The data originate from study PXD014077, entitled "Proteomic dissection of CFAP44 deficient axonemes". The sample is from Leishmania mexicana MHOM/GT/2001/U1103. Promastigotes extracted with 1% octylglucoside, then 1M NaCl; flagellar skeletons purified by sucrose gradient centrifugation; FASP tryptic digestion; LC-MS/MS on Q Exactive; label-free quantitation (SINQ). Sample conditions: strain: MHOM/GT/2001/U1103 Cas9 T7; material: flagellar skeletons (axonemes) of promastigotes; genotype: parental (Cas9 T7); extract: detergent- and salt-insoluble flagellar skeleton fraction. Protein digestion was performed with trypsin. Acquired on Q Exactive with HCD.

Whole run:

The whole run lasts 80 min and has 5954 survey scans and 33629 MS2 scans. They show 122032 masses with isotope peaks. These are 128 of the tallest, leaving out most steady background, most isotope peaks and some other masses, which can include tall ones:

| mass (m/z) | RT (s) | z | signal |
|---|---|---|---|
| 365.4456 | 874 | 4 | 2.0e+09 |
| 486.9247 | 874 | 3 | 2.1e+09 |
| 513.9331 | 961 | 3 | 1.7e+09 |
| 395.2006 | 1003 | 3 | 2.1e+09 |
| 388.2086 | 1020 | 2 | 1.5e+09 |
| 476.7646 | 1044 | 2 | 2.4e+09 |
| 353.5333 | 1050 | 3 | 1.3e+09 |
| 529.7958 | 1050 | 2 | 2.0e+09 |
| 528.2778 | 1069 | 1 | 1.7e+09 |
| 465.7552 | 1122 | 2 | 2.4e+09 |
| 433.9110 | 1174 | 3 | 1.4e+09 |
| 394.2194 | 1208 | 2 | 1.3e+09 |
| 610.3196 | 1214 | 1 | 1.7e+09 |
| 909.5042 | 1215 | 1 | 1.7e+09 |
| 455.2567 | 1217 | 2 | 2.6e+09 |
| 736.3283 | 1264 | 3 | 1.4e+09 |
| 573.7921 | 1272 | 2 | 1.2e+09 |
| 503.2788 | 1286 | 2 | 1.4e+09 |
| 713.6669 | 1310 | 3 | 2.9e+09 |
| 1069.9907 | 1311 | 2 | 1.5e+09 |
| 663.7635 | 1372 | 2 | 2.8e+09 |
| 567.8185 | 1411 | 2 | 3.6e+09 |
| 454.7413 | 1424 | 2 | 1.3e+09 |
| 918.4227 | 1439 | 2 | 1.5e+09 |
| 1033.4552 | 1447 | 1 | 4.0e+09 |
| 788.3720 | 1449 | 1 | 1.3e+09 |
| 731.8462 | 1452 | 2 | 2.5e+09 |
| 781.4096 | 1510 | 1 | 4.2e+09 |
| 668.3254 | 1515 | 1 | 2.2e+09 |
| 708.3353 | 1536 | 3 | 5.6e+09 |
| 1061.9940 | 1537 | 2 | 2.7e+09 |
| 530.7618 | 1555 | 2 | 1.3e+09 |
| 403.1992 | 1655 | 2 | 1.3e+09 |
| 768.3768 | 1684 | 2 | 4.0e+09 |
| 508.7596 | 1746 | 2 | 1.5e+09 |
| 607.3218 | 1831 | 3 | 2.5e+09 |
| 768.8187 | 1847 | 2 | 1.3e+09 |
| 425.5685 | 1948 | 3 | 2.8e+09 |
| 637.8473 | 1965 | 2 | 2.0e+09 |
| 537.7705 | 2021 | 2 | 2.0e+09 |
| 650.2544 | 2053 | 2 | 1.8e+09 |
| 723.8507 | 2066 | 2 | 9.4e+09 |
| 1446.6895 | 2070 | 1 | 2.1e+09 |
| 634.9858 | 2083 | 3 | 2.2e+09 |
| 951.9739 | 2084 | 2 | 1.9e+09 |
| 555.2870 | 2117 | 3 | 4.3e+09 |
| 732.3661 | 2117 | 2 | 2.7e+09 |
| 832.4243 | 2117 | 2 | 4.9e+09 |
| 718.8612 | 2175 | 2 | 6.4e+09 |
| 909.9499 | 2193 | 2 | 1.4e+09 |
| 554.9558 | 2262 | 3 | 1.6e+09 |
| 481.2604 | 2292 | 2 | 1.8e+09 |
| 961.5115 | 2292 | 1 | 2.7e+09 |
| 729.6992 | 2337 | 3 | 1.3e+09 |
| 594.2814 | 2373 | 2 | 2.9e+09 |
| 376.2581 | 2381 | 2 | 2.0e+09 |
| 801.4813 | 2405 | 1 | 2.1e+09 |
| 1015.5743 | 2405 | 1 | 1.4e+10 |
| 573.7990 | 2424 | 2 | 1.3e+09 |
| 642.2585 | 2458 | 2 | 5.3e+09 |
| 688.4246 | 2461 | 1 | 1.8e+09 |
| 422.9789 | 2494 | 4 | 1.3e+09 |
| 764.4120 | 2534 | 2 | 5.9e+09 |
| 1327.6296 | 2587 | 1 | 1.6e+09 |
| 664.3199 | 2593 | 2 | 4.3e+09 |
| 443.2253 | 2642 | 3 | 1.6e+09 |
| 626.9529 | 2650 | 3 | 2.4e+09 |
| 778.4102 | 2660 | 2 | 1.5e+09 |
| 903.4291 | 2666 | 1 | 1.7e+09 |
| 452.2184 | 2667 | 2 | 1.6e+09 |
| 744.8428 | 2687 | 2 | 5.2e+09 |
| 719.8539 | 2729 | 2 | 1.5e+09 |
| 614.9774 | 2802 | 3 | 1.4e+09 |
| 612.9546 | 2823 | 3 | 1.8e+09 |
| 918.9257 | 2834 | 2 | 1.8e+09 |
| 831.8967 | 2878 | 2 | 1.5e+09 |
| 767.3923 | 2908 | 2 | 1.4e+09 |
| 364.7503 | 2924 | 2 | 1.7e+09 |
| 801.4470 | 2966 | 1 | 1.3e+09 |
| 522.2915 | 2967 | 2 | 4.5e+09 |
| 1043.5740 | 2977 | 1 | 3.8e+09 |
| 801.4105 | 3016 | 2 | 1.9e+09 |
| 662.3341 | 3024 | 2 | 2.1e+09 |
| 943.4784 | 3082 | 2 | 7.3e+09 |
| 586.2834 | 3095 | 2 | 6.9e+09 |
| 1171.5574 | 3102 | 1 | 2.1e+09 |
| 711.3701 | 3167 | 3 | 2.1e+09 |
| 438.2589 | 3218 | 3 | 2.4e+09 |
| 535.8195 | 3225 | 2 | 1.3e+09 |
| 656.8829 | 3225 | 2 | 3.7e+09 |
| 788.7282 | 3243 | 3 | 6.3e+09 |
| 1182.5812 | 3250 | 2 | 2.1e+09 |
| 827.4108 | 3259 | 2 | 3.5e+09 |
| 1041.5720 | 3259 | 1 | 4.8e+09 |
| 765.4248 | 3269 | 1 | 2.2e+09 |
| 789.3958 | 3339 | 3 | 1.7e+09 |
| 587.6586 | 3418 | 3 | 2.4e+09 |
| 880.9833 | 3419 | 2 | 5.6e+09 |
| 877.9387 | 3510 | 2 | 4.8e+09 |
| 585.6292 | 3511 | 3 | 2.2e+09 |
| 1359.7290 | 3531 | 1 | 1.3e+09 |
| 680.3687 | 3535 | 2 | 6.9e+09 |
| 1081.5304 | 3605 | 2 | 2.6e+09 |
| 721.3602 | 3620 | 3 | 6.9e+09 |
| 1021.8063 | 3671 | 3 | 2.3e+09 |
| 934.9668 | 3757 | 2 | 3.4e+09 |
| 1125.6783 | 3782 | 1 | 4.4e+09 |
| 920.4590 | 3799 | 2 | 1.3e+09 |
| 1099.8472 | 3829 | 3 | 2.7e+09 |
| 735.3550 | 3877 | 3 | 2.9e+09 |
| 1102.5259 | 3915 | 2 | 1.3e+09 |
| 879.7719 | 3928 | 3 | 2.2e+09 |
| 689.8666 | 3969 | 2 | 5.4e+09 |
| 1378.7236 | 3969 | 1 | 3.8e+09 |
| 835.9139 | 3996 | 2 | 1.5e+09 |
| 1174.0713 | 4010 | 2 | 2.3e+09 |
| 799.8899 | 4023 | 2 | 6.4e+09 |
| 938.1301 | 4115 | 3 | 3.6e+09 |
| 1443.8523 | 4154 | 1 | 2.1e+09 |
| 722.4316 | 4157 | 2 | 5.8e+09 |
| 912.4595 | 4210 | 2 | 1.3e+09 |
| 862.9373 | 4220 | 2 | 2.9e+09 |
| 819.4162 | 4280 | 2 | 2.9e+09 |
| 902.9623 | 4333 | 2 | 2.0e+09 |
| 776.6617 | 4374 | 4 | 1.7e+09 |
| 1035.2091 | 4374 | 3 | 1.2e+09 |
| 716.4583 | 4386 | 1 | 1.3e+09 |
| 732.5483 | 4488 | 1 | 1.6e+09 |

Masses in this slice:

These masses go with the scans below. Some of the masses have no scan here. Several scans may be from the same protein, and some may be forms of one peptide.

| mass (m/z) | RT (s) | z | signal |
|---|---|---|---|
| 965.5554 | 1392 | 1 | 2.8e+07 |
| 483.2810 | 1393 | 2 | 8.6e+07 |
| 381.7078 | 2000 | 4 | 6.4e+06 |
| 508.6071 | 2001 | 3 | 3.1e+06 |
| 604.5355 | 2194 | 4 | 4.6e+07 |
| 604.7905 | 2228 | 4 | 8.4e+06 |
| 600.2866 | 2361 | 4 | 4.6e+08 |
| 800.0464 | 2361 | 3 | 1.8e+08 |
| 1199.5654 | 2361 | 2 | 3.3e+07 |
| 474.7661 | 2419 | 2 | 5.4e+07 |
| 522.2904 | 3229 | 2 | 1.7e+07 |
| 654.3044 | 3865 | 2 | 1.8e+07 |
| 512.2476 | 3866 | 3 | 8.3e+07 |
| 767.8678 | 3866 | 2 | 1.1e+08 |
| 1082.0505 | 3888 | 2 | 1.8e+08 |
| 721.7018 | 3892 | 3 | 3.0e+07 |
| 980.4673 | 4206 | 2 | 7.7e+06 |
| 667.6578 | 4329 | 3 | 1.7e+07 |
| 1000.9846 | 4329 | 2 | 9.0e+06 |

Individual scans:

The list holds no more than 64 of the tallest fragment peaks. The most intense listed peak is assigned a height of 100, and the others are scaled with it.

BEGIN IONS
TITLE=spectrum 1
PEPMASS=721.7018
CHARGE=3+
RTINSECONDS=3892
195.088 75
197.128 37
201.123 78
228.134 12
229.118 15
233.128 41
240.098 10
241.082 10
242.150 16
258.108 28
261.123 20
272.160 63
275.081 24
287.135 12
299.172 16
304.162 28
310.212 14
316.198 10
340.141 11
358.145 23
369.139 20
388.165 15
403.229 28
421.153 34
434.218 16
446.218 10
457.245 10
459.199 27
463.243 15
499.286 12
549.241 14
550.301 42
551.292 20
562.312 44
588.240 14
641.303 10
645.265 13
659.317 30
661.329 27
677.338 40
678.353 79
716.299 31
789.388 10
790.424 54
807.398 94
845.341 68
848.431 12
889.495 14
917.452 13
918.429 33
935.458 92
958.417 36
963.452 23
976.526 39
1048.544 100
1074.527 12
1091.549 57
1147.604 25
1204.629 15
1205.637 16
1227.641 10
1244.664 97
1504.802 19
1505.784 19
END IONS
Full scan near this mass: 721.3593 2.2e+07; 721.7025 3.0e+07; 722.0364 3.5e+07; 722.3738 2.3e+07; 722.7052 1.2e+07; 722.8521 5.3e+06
Identified fragments: 304.162 -> y2 +ER; 403.229 -> y3 +V; 550.301 -> y4 +F; 678.353 -> y5 +Q; 807.398 -> y6 +E; 935.458 -> y7 +Q; 1048.544 -> y8 +L; 1147.604 -> y9 +V; 1244.664 -> y10 +P; 201.123 -> b2 +SL; 272.160 -> b3 +A; 499.286 -> b5 +LN; 659.317 -> b6 +C[+57.0215]; 287.135 -> y2-NH3; 661.329 -> y5-NH3; 789.388 -> y6-H2O; 917.452 -> y7-H2O; 918.429 -> y7-NH3; 1227.641 -> y10-NH3; 641.303 -> b6-H2O; 197.128 -> internal-PV; 228.134 -> internal-LN; 229.118 -> internal-VE; 233.128 -> internal-PY-CO; 240.098 -> internal-QE-H2O; 242.150 -> internal-LQ; 258.108 -> internal-QE; 261.123 -> internal-PY; 275.081 -> internal-NC[+57.0215]; 299.172 -> internal-ALN; 310.212 -> internal-PVL; 388.165 -> internal-LNC[+57.0215]; 421.153 -> internal-C[+57.0215]PY; 457.245 -> internal-PYPV
Plausible peptides:
1. SLALNC[+57.0215]PYPVLQEQFVER | 0.99
Source protein: EF-hand domain-containing protein (LMXM_24_1560, E9AX01)
Probably mixed in: GHYTEGAELIDSVLDVC[+57.0215]RK [z=3] - 195.088 -> b2; 459.199 -> b4; 463.243 -> y3; 562.312 -> y4; 588.240 -> b5; 645.265 -> b6; 677.338 -> y5; 716.299 -> b7; 790.424 -> y6; 845.341 -> b8; 889.495 -> y7; 976.526 -> y8; 1091.549 -> y9; 1204.629 -> y10

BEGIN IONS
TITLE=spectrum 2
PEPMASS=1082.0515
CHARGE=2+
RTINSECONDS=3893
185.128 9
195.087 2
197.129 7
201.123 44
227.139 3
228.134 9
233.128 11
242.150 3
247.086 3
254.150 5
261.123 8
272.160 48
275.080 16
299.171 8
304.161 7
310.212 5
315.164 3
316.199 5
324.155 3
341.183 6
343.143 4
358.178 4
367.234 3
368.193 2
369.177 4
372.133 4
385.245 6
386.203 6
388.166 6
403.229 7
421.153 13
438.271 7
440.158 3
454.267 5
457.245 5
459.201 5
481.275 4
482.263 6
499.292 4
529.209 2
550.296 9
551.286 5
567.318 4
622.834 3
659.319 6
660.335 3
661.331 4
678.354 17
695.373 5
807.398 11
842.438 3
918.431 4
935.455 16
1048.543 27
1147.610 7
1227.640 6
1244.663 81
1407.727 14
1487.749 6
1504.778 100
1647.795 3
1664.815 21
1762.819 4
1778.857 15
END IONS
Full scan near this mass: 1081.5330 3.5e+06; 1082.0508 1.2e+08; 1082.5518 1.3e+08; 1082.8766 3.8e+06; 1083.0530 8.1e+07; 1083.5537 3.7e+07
The same neutral mass as scan 1, at another charge and at about the same time. Recurring here: that scan's y3, y4, y5, y6, y7, y8, y9 and y10.
Identified fragments: 304.161 -> y2 +ER; 403.229 -> y3 +V; 550.296 -> y4 +F; 678.354 -> y5 +Q; 807.398 -> y6 +E; 935.455 -> y7 +Q; 1048.543 -> y8 +L; 1147.610 -> y9 +V; 1244.663 -> y10 +P; 622.834 -> y10 2+; 1407.727 -> y11 +Y; 1504.778 -> y12 +P; 1664.815 -> y13 +C[+57.0215]; 1778.857 -> y14 +N; 201.123 -> b2 +SL; 272.160 -> b3 +A; 385.245 -> b4 +L; 499.292 -> b5 +N; 659.319 -> b6 +C[+57.0215]; 386.203 -> y3-NH3; 661.331 -> y5-NH3; 918.431 -> y7-NH3; 1227.640 -> y10-NH3; 1487.749 -> y12-NH3; 1647.795 -> y13-NH3; 254.150 -> b3-H2O; 367.234 -> b4-H2O; 481.275 -> b5-H2O; 482.263 -> b5-NH3; 185.128 -> internal-LA; 197.129 -> internal-PV; 228.134 -> internal-LN; 233.128 -> internal-PY-CO; 242.150 -> internal-LQ; 247.086 -> internal-NC[+57.0215]-CO; 261.123 -> internal-PY; 275.080 -> internal-NC[+57.0215]; 299.171 -> internal-ALN; 310.212 -> internal-PVL; 358.178 -> internal-PYP; 372.133 -> internal-NC[+57.0215]P; 388.166 -> internal-LNC[+57.0215]; 421.153 -> internal-C[+57.0215]PY; 438.271 -> internal-PVLQ; 457.245 -> internal-PYPV; 459.201 -> internal-ALNC[+57.0215]; 695.373 -> internal-PVLQEQ
Plausible peptides:
1. SLALNC[+57.0215]PYPVLQEQFVER | 0.99
Source protein: EF-hand domain-containing protein (LMXM_24_1560, E9AX01)

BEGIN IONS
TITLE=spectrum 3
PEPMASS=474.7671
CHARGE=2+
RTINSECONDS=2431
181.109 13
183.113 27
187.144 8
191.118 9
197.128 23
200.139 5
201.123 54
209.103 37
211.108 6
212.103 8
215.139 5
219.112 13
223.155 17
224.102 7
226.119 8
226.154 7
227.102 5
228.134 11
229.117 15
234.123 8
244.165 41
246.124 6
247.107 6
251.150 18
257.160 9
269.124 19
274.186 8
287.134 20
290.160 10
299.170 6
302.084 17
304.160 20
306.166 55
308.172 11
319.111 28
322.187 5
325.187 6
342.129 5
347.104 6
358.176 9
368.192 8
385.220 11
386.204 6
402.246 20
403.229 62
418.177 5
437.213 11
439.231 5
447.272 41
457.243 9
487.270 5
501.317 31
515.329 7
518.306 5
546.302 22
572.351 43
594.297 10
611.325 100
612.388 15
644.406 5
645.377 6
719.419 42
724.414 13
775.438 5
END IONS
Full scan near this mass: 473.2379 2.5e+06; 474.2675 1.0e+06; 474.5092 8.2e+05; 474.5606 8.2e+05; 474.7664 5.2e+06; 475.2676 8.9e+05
Identified fragments: 304.160 -> y2 +ER; 403.229 -> y3 +V; 611.325 -> y5 +HA; 306.166 -> y5 2+; 724.414 -> y6 +L; 546.302 -> b5; 645.377 -> b6 +V; 287.134 -> y2-NH3; 385.220 -> y3-H2O; 386.204 -> y3-NH3; 457.243 -> y4-NH3; 594.297 -> y5-NH3; 197.128 -> a2; 518.306 -> a5; 308.172 -> internal-HAV; 322.187 -> internal-LHA; 437.213 -> internal-HAVE
Plausible peptides:
1. [-17.0265]-QLLHAVER | 0.90
Source protein: EF-hand domain-containing protein (LMXM_24_1560, E9AX01)

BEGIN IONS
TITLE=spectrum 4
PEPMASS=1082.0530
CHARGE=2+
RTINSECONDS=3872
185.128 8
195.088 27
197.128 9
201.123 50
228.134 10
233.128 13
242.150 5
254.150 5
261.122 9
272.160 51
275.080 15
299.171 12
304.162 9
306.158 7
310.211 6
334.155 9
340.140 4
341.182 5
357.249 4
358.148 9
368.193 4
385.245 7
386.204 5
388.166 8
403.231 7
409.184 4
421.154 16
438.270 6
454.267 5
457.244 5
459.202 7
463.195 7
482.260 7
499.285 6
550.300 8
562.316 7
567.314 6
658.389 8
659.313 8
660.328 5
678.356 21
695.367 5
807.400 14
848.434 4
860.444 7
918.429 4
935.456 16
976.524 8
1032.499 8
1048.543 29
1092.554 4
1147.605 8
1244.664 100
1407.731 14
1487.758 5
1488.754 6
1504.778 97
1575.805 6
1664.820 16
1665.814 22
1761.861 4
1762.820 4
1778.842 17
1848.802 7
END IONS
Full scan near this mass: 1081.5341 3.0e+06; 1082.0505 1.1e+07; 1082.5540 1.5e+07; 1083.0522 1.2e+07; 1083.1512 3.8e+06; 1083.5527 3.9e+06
The same precursor as scan 2 and at about the same time. Shared peaks include scan 2's y7, y8, y9, y10, y11, y12, y13 and y14.
Identified fragments: 304.162 -> y2 +ER; 403.231 -> y3 +V; 550.300 -> y4 +F; 678.356 -> y5 +Q; 807.400 -> y6 +E; 935.456 -> y7 +Q; 1048.543 -> y8 +L; 1147.605 -> y9 +V; 1244.664 -> y10 +P; 1407.731 -> y11 +Y; 1504.778 -> y12 +P; 1664.820 -> y13 +C[+57.0215]; 1778.842 -> y14 +N; 201.123 -> b2 +SL; 272.160 -> b3 +A; 385.245 -> b4 +L; 499.285 -> b5 +N; 659.313 -> b6 +C[+57.0215]; 386.204 -> y3-NH3; 918.429 -> y7-NH3; 695.367 -> y11-H2O 2+; 1487.758 -> y12-NH3; 254.150 -> b3-H2O; 482.260 -> b5-NH3; 357.249 -> a4; 185.128 -> internal-LA; 197.128 -> internal-PV; 228.134 -> internal-LN; 233.128 -> internal-PY-CO; 242.150 -> internal-LQ; 261.122 -> internal-PY; 275.080 -> internal-NC[+57.0215]; 299.171 -> internal-ALN; 310.211 -> internal-PVL; 388.166 -> internal-LNC[+57.0215]; 421.154 -> internal-C[+57.0215]PY; 438.270 -> internal-PVLQ; 457.244 -> internal-PYPV; 567.314 -> internal-PVLQE; 1488.754 -> y12-NH3 isotope; 1665.814 -> y13 isotope
Plausible peptides:
1. SLALNC[+57.0215]PYPVLQEQFVER | 0.99
Source protein: EF-hand domain-containing protein (LMXM_24_1560, E9AX01)
Probably mixed in: GHYTEGAELIDSVLDVC[+57.0215]RK [z=2] - 195.088 -> b2; 358.148 -> b3; 459.202 -> b4; 562.316 -> y4; 976.524 -> y8

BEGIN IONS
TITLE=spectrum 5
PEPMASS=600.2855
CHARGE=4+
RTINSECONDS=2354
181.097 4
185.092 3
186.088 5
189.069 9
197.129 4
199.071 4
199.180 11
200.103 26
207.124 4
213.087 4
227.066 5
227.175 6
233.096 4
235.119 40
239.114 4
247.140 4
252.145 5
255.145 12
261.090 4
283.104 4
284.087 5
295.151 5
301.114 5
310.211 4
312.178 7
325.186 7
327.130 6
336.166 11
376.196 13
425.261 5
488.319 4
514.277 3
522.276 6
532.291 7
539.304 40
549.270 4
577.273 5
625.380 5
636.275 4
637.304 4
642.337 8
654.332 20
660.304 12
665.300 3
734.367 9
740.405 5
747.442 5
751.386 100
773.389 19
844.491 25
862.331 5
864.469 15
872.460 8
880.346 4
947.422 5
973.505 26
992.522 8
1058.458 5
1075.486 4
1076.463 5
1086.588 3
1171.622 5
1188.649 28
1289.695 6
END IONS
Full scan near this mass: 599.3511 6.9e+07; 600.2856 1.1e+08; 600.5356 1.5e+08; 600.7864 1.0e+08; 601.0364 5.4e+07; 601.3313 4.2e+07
Identified fragments: 312.178 -> y2 +HR; 425.261 -> y3 +L; 539.304 -> y4 +N; 654.332 -> y5 +D; 751.386 -> y6 +P; 376.196 -> y6 2+; 864.469 -> y7 +L; 992.522 -> y8 +Q; 1188.649 -> y10 +PV; 1289.695 -> y11 +T; 200.103 -> b3 +AAG; 295.151 -> y2-NH3; 522.276 -> y4-NH3; 637.304 -> y5-NH3; 1171.622 -> y10-NH3; 185.092 -> internal-DP-CO; 186.088 -> internal-GQ; 189.069 -> internal-GM; 197.129 -> internal-PV; 207.124 -> internal-PH-CO; 213.087 -> internal-DP; 233.096 -> internal-ME-CO; 235.119 -> internal-PH; 239.114 -> internal-HT; 261.090 -> internal-ME; 301.114 -> internal-DGQ; 325.186 -> internal-PVQ; 327.130 -> internal-PDN; 336.166 -> internal-PHT; 532.291 -> internal-PHTPV; 577.273 -> internal-PDNLH
Plausible peptides:
1. AAGMEDGQDPHTPVQLPDNLHR | 0.90
Source protein: EF-hand domain-containing protein (LMXM_24_1560, E9AX01)
Probably mixed in: ILTVLNQNER [z=2] - 227.175 -> b2; 660.304 -> y5; 773.389 -> y6; 872.460 -> y7; 973.505 -> y8; 1086.588 -> y9

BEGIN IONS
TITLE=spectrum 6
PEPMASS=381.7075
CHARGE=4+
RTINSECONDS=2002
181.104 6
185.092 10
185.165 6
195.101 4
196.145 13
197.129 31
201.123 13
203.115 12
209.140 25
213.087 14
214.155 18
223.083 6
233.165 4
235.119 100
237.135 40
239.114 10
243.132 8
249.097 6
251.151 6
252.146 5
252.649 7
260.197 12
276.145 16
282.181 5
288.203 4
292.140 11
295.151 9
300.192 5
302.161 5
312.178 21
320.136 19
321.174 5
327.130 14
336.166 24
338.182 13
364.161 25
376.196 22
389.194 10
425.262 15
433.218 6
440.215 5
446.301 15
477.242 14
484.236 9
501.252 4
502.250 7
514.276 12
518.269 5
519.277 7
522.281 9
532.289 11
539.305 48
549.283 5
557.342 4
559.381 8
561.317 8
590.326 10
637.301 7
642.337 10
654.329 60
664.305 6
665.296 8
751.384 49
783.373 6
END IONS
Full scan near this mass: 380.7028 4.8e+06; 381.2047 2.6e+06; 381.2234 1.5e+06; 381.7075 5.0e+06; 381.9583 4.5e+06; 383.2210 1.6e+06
Compared with scan 5, the neutral mass is about 874.31 Da lighter. The peaks in common include that scan's y2, y3, y4, y5, y6 and y6 2+.
Identified fragments: 312.178 -> y2 +HR; 425.262 -> y3 +L; 539.305 -> y4 +N; 654.329 -> y5 +D; 751.384 -> y6 +P; 376.196 -> y6 2+; 235.119 -> b2 +PH; 336.166 -> b3 +T; 433.218 -> b4 +P; 532.289 -> b5 +V; 295.151 -> y2-NH3; 522.281 -> y4-NH3; 637.301 -> y5-NH3; 514.276 -> b5-H2O; 642.337 -> b6-H2O; 185.092 -> internal-PD-CO; 197.129 -> internal-PV; 213.087 -> internal-PD; 239.114 -> internal-HT; 251.151 -> internal-LH; 327.130 -> internal-PDN; 440.215 -> internal-LPDN
Plausible peptides:
1. PHTPVQLPDNLHR | 0.99
Source protein: EF-hand domain-containing protein (LMXM_24_1560, E9AX01)

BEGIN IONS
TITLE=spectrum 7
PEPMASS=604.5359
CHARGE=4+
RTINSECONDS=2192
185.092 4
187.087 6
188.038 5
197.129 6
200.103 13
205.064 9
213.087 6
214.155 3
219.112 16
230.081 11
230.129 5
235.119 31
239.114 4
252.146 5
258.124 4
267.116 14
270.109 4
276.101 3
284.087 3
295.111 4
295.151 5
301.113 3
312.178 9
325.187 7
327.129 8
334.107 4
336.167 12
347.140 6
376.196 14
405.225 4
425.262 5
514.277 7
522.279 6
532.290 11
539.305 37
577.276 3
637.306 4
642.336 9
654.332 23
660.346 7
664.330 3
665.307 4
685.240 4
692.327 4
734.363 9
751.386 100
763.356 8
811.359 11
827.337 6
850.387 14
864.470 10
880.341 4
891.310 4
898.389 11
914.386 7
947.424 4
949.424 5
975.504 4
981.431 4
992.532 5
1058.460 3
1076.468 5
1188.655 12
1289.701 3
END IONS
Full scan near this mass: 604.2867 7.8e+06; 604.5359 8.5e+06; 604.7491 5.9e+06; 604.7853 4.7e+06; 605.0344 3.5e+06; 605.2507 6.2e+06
Identified fragments: 312.178 -> y2 +HR; 425.262 -> y3 +L; 539.305 -> y4 +N; 654.332 -> y5 +D; 751.386 -> y6 +P; 376.196 -> y6 2+; 864.470 -> y7 +L; 992.532 -> y8 +Q; 1188.655 -> y10 +PV; 1289.701 -> y11 +T; 200.103 -> b3 +AAG; 347.140 -> b4 +M[+15.9949]; 891.310 -> b9; 295.151 -> y2-NH3; 522.279 -> y4-NH3; 637.306 -> y5-NH3; 734.363 -> y6-NH3; 975.504 -> y8-NH3; 185.092 -> internal-DP-CO; 197.129 -> internal-PV; 205.064 -> internal-GM[+15.9949]; 213.087 -> internal-DP; 235.119 -> internal-PH; 239.114 -> internal-HT; 276.101 -> internal-AGM[+15.9949]; 301.113 -> internal-DGQ; 325.187 -> internal-PVQ; 327.129 -> internal-PDN; 334.107 -> internal-GM[+15.9949]E; 336.167 -> internal-PHT; 532.290 -> internal-PHTPV; 577.276 -> internal-PDNLH; 660.346 -> internal-PHTPVQ
Plausible peptides:
1. AAGM[+15.9949]EDGQDPHTPVQLPDNLHR isolated at M+1 | 0.99
Source protein: EF-hand domain-containing protein (LMXM_24_1560, E9AX01)

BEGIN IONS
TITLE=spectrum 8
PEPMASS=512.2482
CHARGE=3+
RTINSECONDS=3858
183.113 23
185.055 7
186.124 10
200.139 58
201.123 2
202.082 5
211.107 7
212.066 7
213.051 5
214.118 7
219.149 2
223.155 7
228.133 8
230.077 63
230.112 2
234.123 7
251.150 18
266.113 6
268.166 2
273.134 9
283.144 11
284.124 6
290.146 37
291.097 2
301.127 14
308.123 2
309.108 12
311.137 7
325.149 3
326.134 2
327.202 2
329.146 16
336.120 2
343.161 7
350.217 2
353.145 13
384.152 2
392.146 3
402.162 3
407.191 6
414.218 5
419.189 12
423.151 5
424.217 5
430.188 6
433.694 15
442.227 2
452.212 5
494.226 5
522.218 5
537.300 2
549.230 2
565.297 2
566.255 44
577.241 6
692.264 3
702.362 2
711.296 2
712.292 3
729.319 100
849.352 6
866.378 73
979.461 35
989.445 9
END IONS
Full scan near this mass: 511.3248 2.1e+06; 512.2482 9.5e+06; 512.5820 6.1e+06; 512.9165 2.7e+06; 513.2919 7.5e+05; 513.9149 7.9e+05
Identified fragments: 290.146 -> y2 +DR; 419.189 -> y3 +E; 566.255 -> y4 +F; 729.319 -> y5 +Y; 866.378 -> y6 +H; 433.694 -> y6 2+; 979.461 -> y7 +L; 228.133 -> b2 +NL; 343.161 -> b3 +D; 402.162 -> y3-NH3; 549.230 -> y4-NH3; 712.292 -> y5-NH3; 849.352 -> y6-NH3; 211.107 -> b2-NH3; 325.149 -> b3-H2O; 326.134 -> b3-NH3; 200.139 -> a2; 186.124 -> internal-NV-CO; 202.082 -> internal-DN-CO; 214.118 -> internal-NV; 223.155 -> internal-LH-CO; 230.077 -> internal-DN; 251.150 -> internal-LH; 273.134 -> internal-HY-CO; 283.144 -> internal-YF-CO; 301.127 -> internal-HY; 311.137 -> internal-YF; 327.202 -> internal-NVL; 329.146 -> internal-DNV; 350.217 -> internal-VLH; 392.146 -> internal-FED; 442.227 -> internal-LDNV; 577.241 -> internal-HYFE
Plausible peptides:
1. NLDNVLHYFEDR | 0.99
Source protein: EF-hand domain-containing protein (LMXM_24_1560, E9AX01)

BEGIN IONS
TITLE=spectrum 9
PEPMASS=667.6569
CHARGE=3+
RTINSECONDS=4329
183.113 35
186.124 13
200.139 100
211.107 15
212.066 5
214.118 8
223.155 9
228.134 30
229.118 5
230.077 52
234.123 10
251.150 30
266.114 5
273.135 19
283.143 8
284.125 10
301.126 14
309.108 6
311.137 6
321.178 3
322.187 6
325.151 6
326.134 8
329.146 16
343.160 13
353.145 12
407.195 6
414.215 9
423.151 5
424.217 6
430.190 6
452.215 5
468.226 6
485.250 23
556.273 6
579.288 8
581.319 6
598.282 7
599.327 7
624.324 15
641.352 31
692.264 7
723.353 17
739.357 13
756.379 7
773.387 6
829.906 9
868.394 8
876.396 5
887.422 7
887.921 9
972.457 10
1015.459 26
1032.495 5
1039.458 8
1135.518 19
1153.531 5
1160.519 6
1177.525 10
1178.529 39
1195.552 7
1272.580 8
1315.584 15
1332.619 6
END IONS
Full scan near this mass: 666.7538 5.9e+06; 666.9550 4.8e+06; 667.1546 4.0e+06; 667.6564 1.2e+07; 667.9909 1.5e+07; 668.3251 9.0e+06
Against scan 8, this peptide measures about 466.23 Da heavier. Recurring here: that scan's b2 and b3. Moved by the same mass: that scan's y2 to 756.379 (y5 here), y4 to 1032.495 (y7 here), y5 to 1195.552 (y8 here), y6 to 1332.619 (y9 here).
Identified fragments: 322.187 -> y2 +FR; 485.250 -> y3 +Y; 641.352 -> y4 +R; 321.178 -> y4 2+; 756.379 -> y5 +D; 1032.495 -> y7 +FE; 1195.552 -> y8 +Y; 598.282 -> y8 2+; 1332.619 -> y9 +H; 723.353 -> y10 2+ +L; 829.906 -> y12 2+ +NV; 887.422 -> y13 2+ +D; 228.134 -> b2 +NL; 343.160 -> b3 +D; 556.273 -> b5 +NV; 468.226 -> y3-NH3; 624.324 -> y4-NH3; 739.357 -> y5-NH3; 868.394 -> y6-NH3; 1015.459 -> y7-NH3; 1178.529 -> y8-NH3; 1315.584 -> y9-NH3; 211.107 -> b2-NH3; 325.151 -> b3-H2O; 326.134 -> b3-NH3; 200.139 -> a2; 186.124 -> internal-NV-CO; 214.118 -> internal-NV; 223.155 -> internal-LH-CO; 229.118 -> internal-LD; 230.077 -> internal-DN; 251.150 -> internal-LH; 283.143 -> internal-YF-CO; 311.137 -> internal-YF; 329.146 -> internal-DNV; 414.215 -> internal-LHY; 887.921 -> y13 2+ isotope
Plausible peptides:
1. NLDNVLHYFEDRYFR | 0.99
Source protein: EF-hand domain-containing protein (LMXM_24_1560, E9AX01)

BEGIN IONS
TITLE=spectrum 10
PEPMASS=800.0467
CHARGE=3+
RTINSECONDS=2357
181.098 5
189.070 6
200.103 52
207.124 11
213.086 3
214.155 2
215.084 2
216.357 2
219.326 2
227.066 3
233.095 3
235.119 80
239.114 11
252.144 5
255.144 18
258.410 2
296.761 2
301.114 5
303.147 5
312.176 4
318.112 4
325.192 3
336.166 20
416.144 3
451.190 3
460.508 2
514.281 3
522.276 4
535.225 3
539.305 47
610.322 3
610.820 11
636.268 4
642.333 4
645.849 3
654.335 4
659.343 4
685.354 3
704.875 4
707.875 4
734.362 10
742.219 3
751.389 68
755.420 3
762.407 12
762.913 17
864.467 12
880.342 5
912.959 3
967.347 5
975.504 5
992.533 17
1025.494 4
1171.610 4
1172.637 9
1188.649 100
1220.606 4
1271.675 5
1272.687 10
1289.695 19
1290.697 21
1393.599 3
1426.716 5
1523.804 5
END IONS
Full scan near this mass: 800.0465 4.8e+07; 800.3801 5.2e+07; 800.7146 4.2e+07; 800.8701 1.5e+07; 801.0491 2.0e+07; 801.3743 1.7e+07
Same neutral mass as scan 5, in a different charge state and at about the same time. The peaks in common include scan 5's y2, y4, y5, y6, y7, y8, y10 and y11.
Identified fragments: 312.176 -> y2 +HR; 539.305 -> y4 +NL; 654.335 -> y5 +D; 751.389 -> y6 +P; 864.467 -> y7 +L; 992.533 -> y8 +Q; 1188.649 -> y10 +PV; 1289.695 -> y11 +T; 1523.804 -> y13 +PH; 762.407 -> y13 2+; 200.103 -> b3 +AAG; 522.276 -> y4-NH3; 734.362 -> y6-NH3; 975.504 -> y8-NH3; 1171.610 -> y10-NH3; 1271.675 -> y11-H2O; 704.875 -> y12-H2O 2+; 1025.494 -> y18-H2O 2+; 189.070 -> internal-GM; 207.124 -> internal-PH-CO; 213.086 -> internal-DP; 235.119 -> internal-PH; 239.114 -> internal-HT; 301.114 -> internal-DGQ; 318.112 -> internal-GME; 336.166 -> internal-PHT; 416.144 -> internal-DGQD; 451.190 -> internal-DPHT; 762.913 -> y13 2+ isotope; 1290.697 -> y11 isotope
Plausible peptides:
1. AAGMEDGQDPHTPVQLPDNLHR | 0.90
Source protein: EF-hand domain-containing protein (LMXM_24_1560, E9AX01)

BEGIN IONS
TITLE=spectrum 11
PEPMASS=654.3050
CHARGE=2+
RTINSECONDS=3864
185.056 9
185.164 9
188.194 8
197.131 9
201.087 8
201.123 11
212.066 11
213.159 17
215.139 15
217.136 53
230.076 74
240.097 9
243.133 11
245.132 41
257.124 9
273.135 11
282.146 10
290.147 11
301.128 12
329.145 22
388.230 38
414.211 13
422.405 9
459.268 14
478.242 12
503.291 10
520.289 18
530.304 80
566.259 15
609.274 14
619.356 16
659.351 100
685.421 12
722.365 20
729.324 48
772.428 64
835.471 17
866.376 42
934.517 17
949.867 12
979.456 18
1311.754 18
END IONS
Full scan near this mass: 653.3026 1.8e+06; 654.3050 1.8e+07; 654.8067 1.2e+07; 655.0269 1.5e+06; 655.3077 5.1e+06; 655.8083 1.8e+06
Against scan 8, this peptide measures about 227.13 Da lighter. The two peak together, so the shorter may have broken off the longer in the ion source. Recurring here: that scan's y2, y4, y5, y6 and y7.
Identified fragments: 290.147 -> y2 +DR; 566.259 -> y4 +FE; 729.324 -> y5 +Y; 866.376 -> y6 +H; 979.456 -> y7 +L; 230.076 -> b2 +DN; 329.145 -> b3 +V; 212.066 -> b2-H2O; 414.211 -> internal-LHY
Plausible peptides:
1. DNVLHYFEDR | 0.99
Source protein: EF-hand domain-containing protein (LMXM_24_1560, E9AX01)

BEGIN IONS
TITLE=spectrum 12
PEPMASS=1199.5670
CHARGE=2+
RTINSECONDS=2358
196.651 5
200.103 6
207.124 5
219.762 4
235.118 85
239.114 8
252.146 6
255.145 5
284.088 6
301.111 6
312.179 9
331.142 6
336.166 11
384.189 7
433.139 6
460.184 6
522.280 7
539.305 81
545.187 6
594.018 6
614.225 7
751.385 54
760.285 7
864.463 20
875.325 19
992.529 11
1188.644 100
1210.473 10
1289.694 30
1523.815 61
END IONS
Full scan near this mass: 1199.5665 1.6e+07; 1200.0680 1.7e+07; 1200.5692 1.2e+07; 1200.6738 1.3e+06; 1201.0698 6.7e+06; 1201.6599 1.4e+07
The same neutral mass as scan 10, in a different charge state and at about the same time. Recurring here: scan 10's y2, y4, y6, y7, y8, y10, y11 and y13.
Identified fragments: 312.179 -> y2 +HR; 539.305 -> y4 +NL; 751.385 -> y6 +PD; 864.463 -> y7 +L; 992.529 -> y8 +Q; 1188.644 -> y10 +PV; 1289.694 -> y11 +T; 1523.815 -> y13 +PH; 200.103 -> b3 +AAG; 331.142 -> b4 +M; 460.184 -> b5 +E; 760.285 -> b8 +DGQ; 875.325 -> b9 +D; 1210.473 -> b12 +PHT; 522.280 -> y4-NH3; 614.225 -> b7-H2O; 207.124 -> internal-PH-CO; 235.118 -> internal-PH; 239.114 -> internal-HT; 301.111 -> internal-DGQ; 336.166 -> internal-PHT; 433.139 -> internal-GMED
Plausible peptides:
1. AAGMEDGQDPHTPVQLPDNLHR | 0.99
Source protein: EF-hand domain-containing protein (LMXM_24_1560, E9AX01)

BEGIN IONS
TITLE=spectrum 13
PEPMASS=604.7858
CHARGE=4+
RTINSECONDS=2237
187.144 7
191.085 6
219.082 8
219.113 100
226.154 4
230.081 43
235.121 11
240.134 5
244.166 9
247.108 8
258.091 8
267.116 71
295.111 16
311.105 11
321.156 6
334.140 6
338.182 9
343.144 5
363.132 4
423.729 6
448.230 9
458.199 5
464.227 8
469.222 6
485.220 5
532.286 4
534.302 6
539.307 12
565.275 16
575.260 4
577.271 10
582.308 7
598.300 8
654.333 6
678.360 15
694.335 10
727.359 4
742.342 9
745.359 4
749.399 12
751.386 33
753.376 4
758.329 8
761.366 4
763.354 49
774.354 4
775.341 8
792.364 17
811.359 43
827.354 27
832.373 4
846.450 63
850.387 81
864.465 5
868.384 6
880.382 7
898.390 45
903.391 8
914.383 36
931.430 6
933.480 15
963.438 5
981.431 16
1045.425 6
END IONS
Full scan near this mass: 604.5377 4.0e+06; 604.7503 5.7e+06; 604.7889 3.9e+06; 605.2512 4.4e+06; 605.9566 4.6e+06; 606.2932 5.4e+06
Identified fragments: 539.307 -> y4; 654.333 -> y5 +D; 751.386 -> y6 +P; 864.465 -> y7 +L; 832.373 -> b16 2+; 846.450 -> y7-H2O; 423.729 -> y7-H2O 2+
Plausible peptides:
1. AAGM[+15.9949]EDGQDPHTPVQLPDNLHR isolated at M+2 | 0.60
Source protein: EF-hand domain-containing protein (LMXM_24_1560, E9AX01), if the peptide is right

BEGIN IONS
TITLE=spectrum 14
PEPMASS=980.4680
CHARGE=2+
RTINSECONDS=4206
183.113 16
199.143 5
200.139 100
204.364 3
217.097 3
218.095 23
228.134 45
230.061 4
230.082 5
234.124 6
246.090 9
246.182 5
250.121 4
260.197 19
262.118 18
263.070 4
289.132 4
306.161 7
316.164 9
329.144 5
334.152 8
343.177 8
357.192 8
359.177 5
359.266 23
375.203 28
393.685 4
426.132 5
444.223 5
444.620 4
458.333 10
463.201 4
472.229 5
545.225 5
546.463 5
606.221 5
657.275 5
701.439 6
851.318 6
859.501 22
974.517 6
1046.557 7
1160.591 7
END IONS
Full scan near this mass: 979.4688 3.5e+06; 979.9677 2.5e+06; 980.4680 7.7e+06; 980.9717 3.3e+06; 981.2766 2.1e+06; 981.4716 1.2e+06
Identified fragments: 260.197 -> y2 +LK; 359.266 -> y3 +V; 458.333 -> y4 +V; 701.439 -> y6 +GW; 859.501 -> y8 +GT; 974.517 -> y9 +D; 1160.591 -> y11 +DA; 228.134 -> b2 +NL; 375.203 -> b3 +F; 357.192 -> b3-H2O; 200.139 -> a2; 199.143 -> internal-VV; 234.124 -> internal-FN-CO; 262.118 -> internal-FN; 263.070 -> internal-M[+15.9949]D; 343.177 -> internal-GWV; 426.132 -> internal-YM[+15.9949]D; 444.223 -> internal-TGWV
Plausible peptides:
1. NLFNYM[+15.9949]DADGTGWVVLK isolated at M+1 | 0.80
2. NLFN[+0.9840]YM[+15.9949]DADGTGWVVLK | 0.15
Source protein: EF-hand domain-containing protein (LMXM_24_1560, E9AX01)

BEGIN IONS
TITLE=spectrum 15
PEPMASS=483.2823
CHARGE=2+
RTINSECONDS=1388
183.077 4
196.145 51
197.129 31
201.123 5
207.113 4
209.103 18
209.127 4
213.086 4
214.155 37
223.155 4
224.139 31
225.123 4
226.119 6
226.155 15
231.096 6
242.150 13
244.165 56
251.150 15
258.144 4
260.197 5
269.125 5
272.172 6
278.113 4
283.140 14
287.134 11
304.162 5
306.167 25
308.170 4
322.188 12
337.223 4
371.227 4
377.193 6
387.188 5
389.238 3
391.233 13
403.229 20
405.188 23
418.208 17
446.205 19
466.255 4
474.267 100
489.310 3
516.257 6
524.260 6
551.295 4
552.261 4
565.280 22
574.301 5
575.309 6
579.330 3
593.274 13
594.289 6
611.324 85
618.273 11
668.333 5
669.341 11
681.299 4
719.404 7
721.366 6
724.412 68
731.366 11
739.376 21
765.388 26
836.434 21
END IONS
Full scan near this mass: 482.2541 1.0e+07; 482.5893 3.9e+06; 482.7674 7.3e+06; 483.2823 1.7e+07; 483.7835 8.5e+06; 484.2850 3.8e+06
Relative to scan 3, this peptide measures about 17.03 Da heavier. Shared peaks include scan 3's y2, y3, y5, y5 2+ and y6.
Identified fragments: 304.162 -> y2 +ER; 403.229 -> y3 +V; 474.267 -> y4 +A; 611.324 -> y5 +H; 306.167 -> y5 2+; 724.412 -> y6 +L; 242.150 -> b2 +QL; 287.134 -> y2-NH3; 224.139 -> b2-H2O; 225.123 -> b2-NH3; 337.223 -> b3-H2O; 214.155 -> a2; 209.103 -> internal-HA; 223.155 -> internal-LH-CO; 251.150 -> internal-LH; 308.170 -> internal-HAV; 322.188 -> internal-LHA
Plausible peptides:
1. QLLHAVER | 0.99
Source protein: EF-hand domain-containing protein (LMXM_24_1560, E9AX01)

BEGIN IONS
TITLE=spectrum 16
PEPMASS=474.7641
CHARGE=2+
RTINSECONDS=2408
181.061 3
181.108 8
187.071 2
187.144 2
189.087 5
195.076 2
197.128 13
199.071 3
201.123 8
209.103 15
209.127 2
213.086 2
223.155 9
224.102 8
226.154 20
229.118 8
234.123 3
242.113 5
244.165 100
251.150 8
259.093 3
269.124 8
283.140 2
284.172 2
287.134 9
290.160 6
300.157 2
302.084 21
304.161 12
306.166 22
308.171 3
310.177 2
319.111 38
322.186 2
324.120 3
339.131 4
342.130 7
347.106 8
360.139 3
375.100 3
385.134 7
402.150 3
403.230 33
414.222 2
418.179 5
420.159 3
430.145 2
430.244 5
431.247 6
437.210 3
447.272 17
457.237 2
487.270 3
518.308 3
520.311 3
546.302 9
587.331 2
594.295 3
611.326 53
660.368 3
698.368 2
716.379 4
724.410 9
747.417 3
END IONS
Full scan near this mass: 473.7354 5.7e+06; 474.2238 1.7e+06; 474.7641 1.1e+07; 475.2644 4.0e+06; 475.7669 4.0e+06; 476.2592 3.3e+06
Same precursor as scan 3 and at about the same time. Recurring here: that scan's b5, y2, y3, y5, y5 2+ and y6.
Identified fragments: 304.161 -> y2 +ER; 403.230 -> y3 +V; 611.326 -> y5 +HA; 306.166 -> y5 2+; 724.410 -> y6 +L; 546.302 -> b5; 287.134 -> y2-NH3; 457.237 -> y4-NH3; 594.295 -> y5-NH3; 197.128 -> a2; 518.308 -> a5; 300.157 -> internal-AVE; 308.171 -> internal-HAV; 322.186 -> internal-LHA
Plausible peptides:
1. [-17.0265]-QLLHAVER | 0.80
Source protein: EF-hand domain-containing protein (LMXM_24_1560, E9AX01), if the peptide is right

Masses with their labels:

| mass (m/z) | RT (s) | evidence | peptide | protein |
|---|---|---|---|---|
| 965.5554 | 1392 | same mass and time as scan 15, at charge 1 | QLLHAVER | EF-hand domain-containing protein (E9AX01) |
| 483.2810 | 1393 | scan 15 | QLLHAVER | EF-hand domain-containing protein (E9AX01) |
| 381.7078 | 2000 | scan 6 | PHTPVQLPDNLHR | EF-hand domain-containing protein (E9AX01) |
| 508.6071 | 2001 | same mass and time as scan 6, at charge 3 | PHTPVQLPDNLHR | EF-hand domain-containing protein (E9AX01) |
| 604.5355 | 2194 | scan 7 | AAGM[+15.9949]EDGQDPHTPVQLPDNLHR isolated at M+1 | EF-hand domain-containing protein (E9AX01) |
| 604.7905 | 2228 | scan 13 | AAGM[+15.9949]EDGQDPHTPVQLPDNLHR isolated at M+2 (uncertain) | EF-hand domain-containing protein (E9AX01), if the peptide is right |
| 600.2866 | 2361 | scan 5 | AAGMEDGQDPHTPVQLPDNLHR | EF-hand domain-containing protein (E9AX01) |
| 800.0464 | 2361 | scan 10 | AAGMEDGQDPHTPVQLPDNLHR | EF-hand domain-containing protein (E9AX01) |
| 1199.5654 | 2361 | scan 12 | AAGMEDGQDPHTPVQLPDNLHR | EF-hand domain-containing protein (E9AX01) |
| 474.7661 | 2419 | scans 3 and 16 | [-17.0265]-QLLHAVER | EF-hand domain-containing protein (E9AX01) |
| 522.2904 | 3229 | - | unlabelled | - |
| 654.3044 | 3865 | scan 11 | DNVLHYFEDR | EF-hand domain-containing protein (E9AX01) |
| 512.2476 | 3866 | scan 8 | NLDNVLHYFEDR | EF-hand domain-containing protein (E9AX01) |
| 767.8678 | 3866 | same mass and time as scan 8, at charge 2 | NLDNVLHYFEDR | EF-hand domain-containing protein (E9AX01) |
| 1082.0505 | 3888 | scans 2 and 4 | SLALNC[+57.0215]PYPVLQEQFVER | EF-hand domain-containing protein (E9AX01) |
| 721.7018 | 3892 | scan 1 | SLALNC[+57.0215]PYPVLQEQFVER | EF-hand domain-containing protein (E9AX01) |
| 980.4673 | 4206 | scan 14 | NLFNYM[+15.9949]DADGTGWVVLK isolated at M+1 (uncertain) | EF-hand domain-containing protein (E9AX01) |
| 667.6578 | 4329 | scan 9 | NLDNVLHYFEDRYFR | EF-hand domain-containing protein (E9AX01) |
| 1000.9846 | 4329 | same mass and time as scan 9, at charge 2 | NLDNVLHYFEDRYFR | EF-hand domain-containing protein (E9AX01) |

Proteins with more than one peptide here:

- Scans 1, 2, 3, 4, 5, 6, 7, 8, 9, 10, 11, 12, 14 and 15: 8 peptides of EF-hand domain-containing protein (LMXM_24_1560, E9AX01). These scans cover residues 162-176, 179-213, 267-274 and 279-300 of its 600 residues. Scans 13 and 16 may belong here too.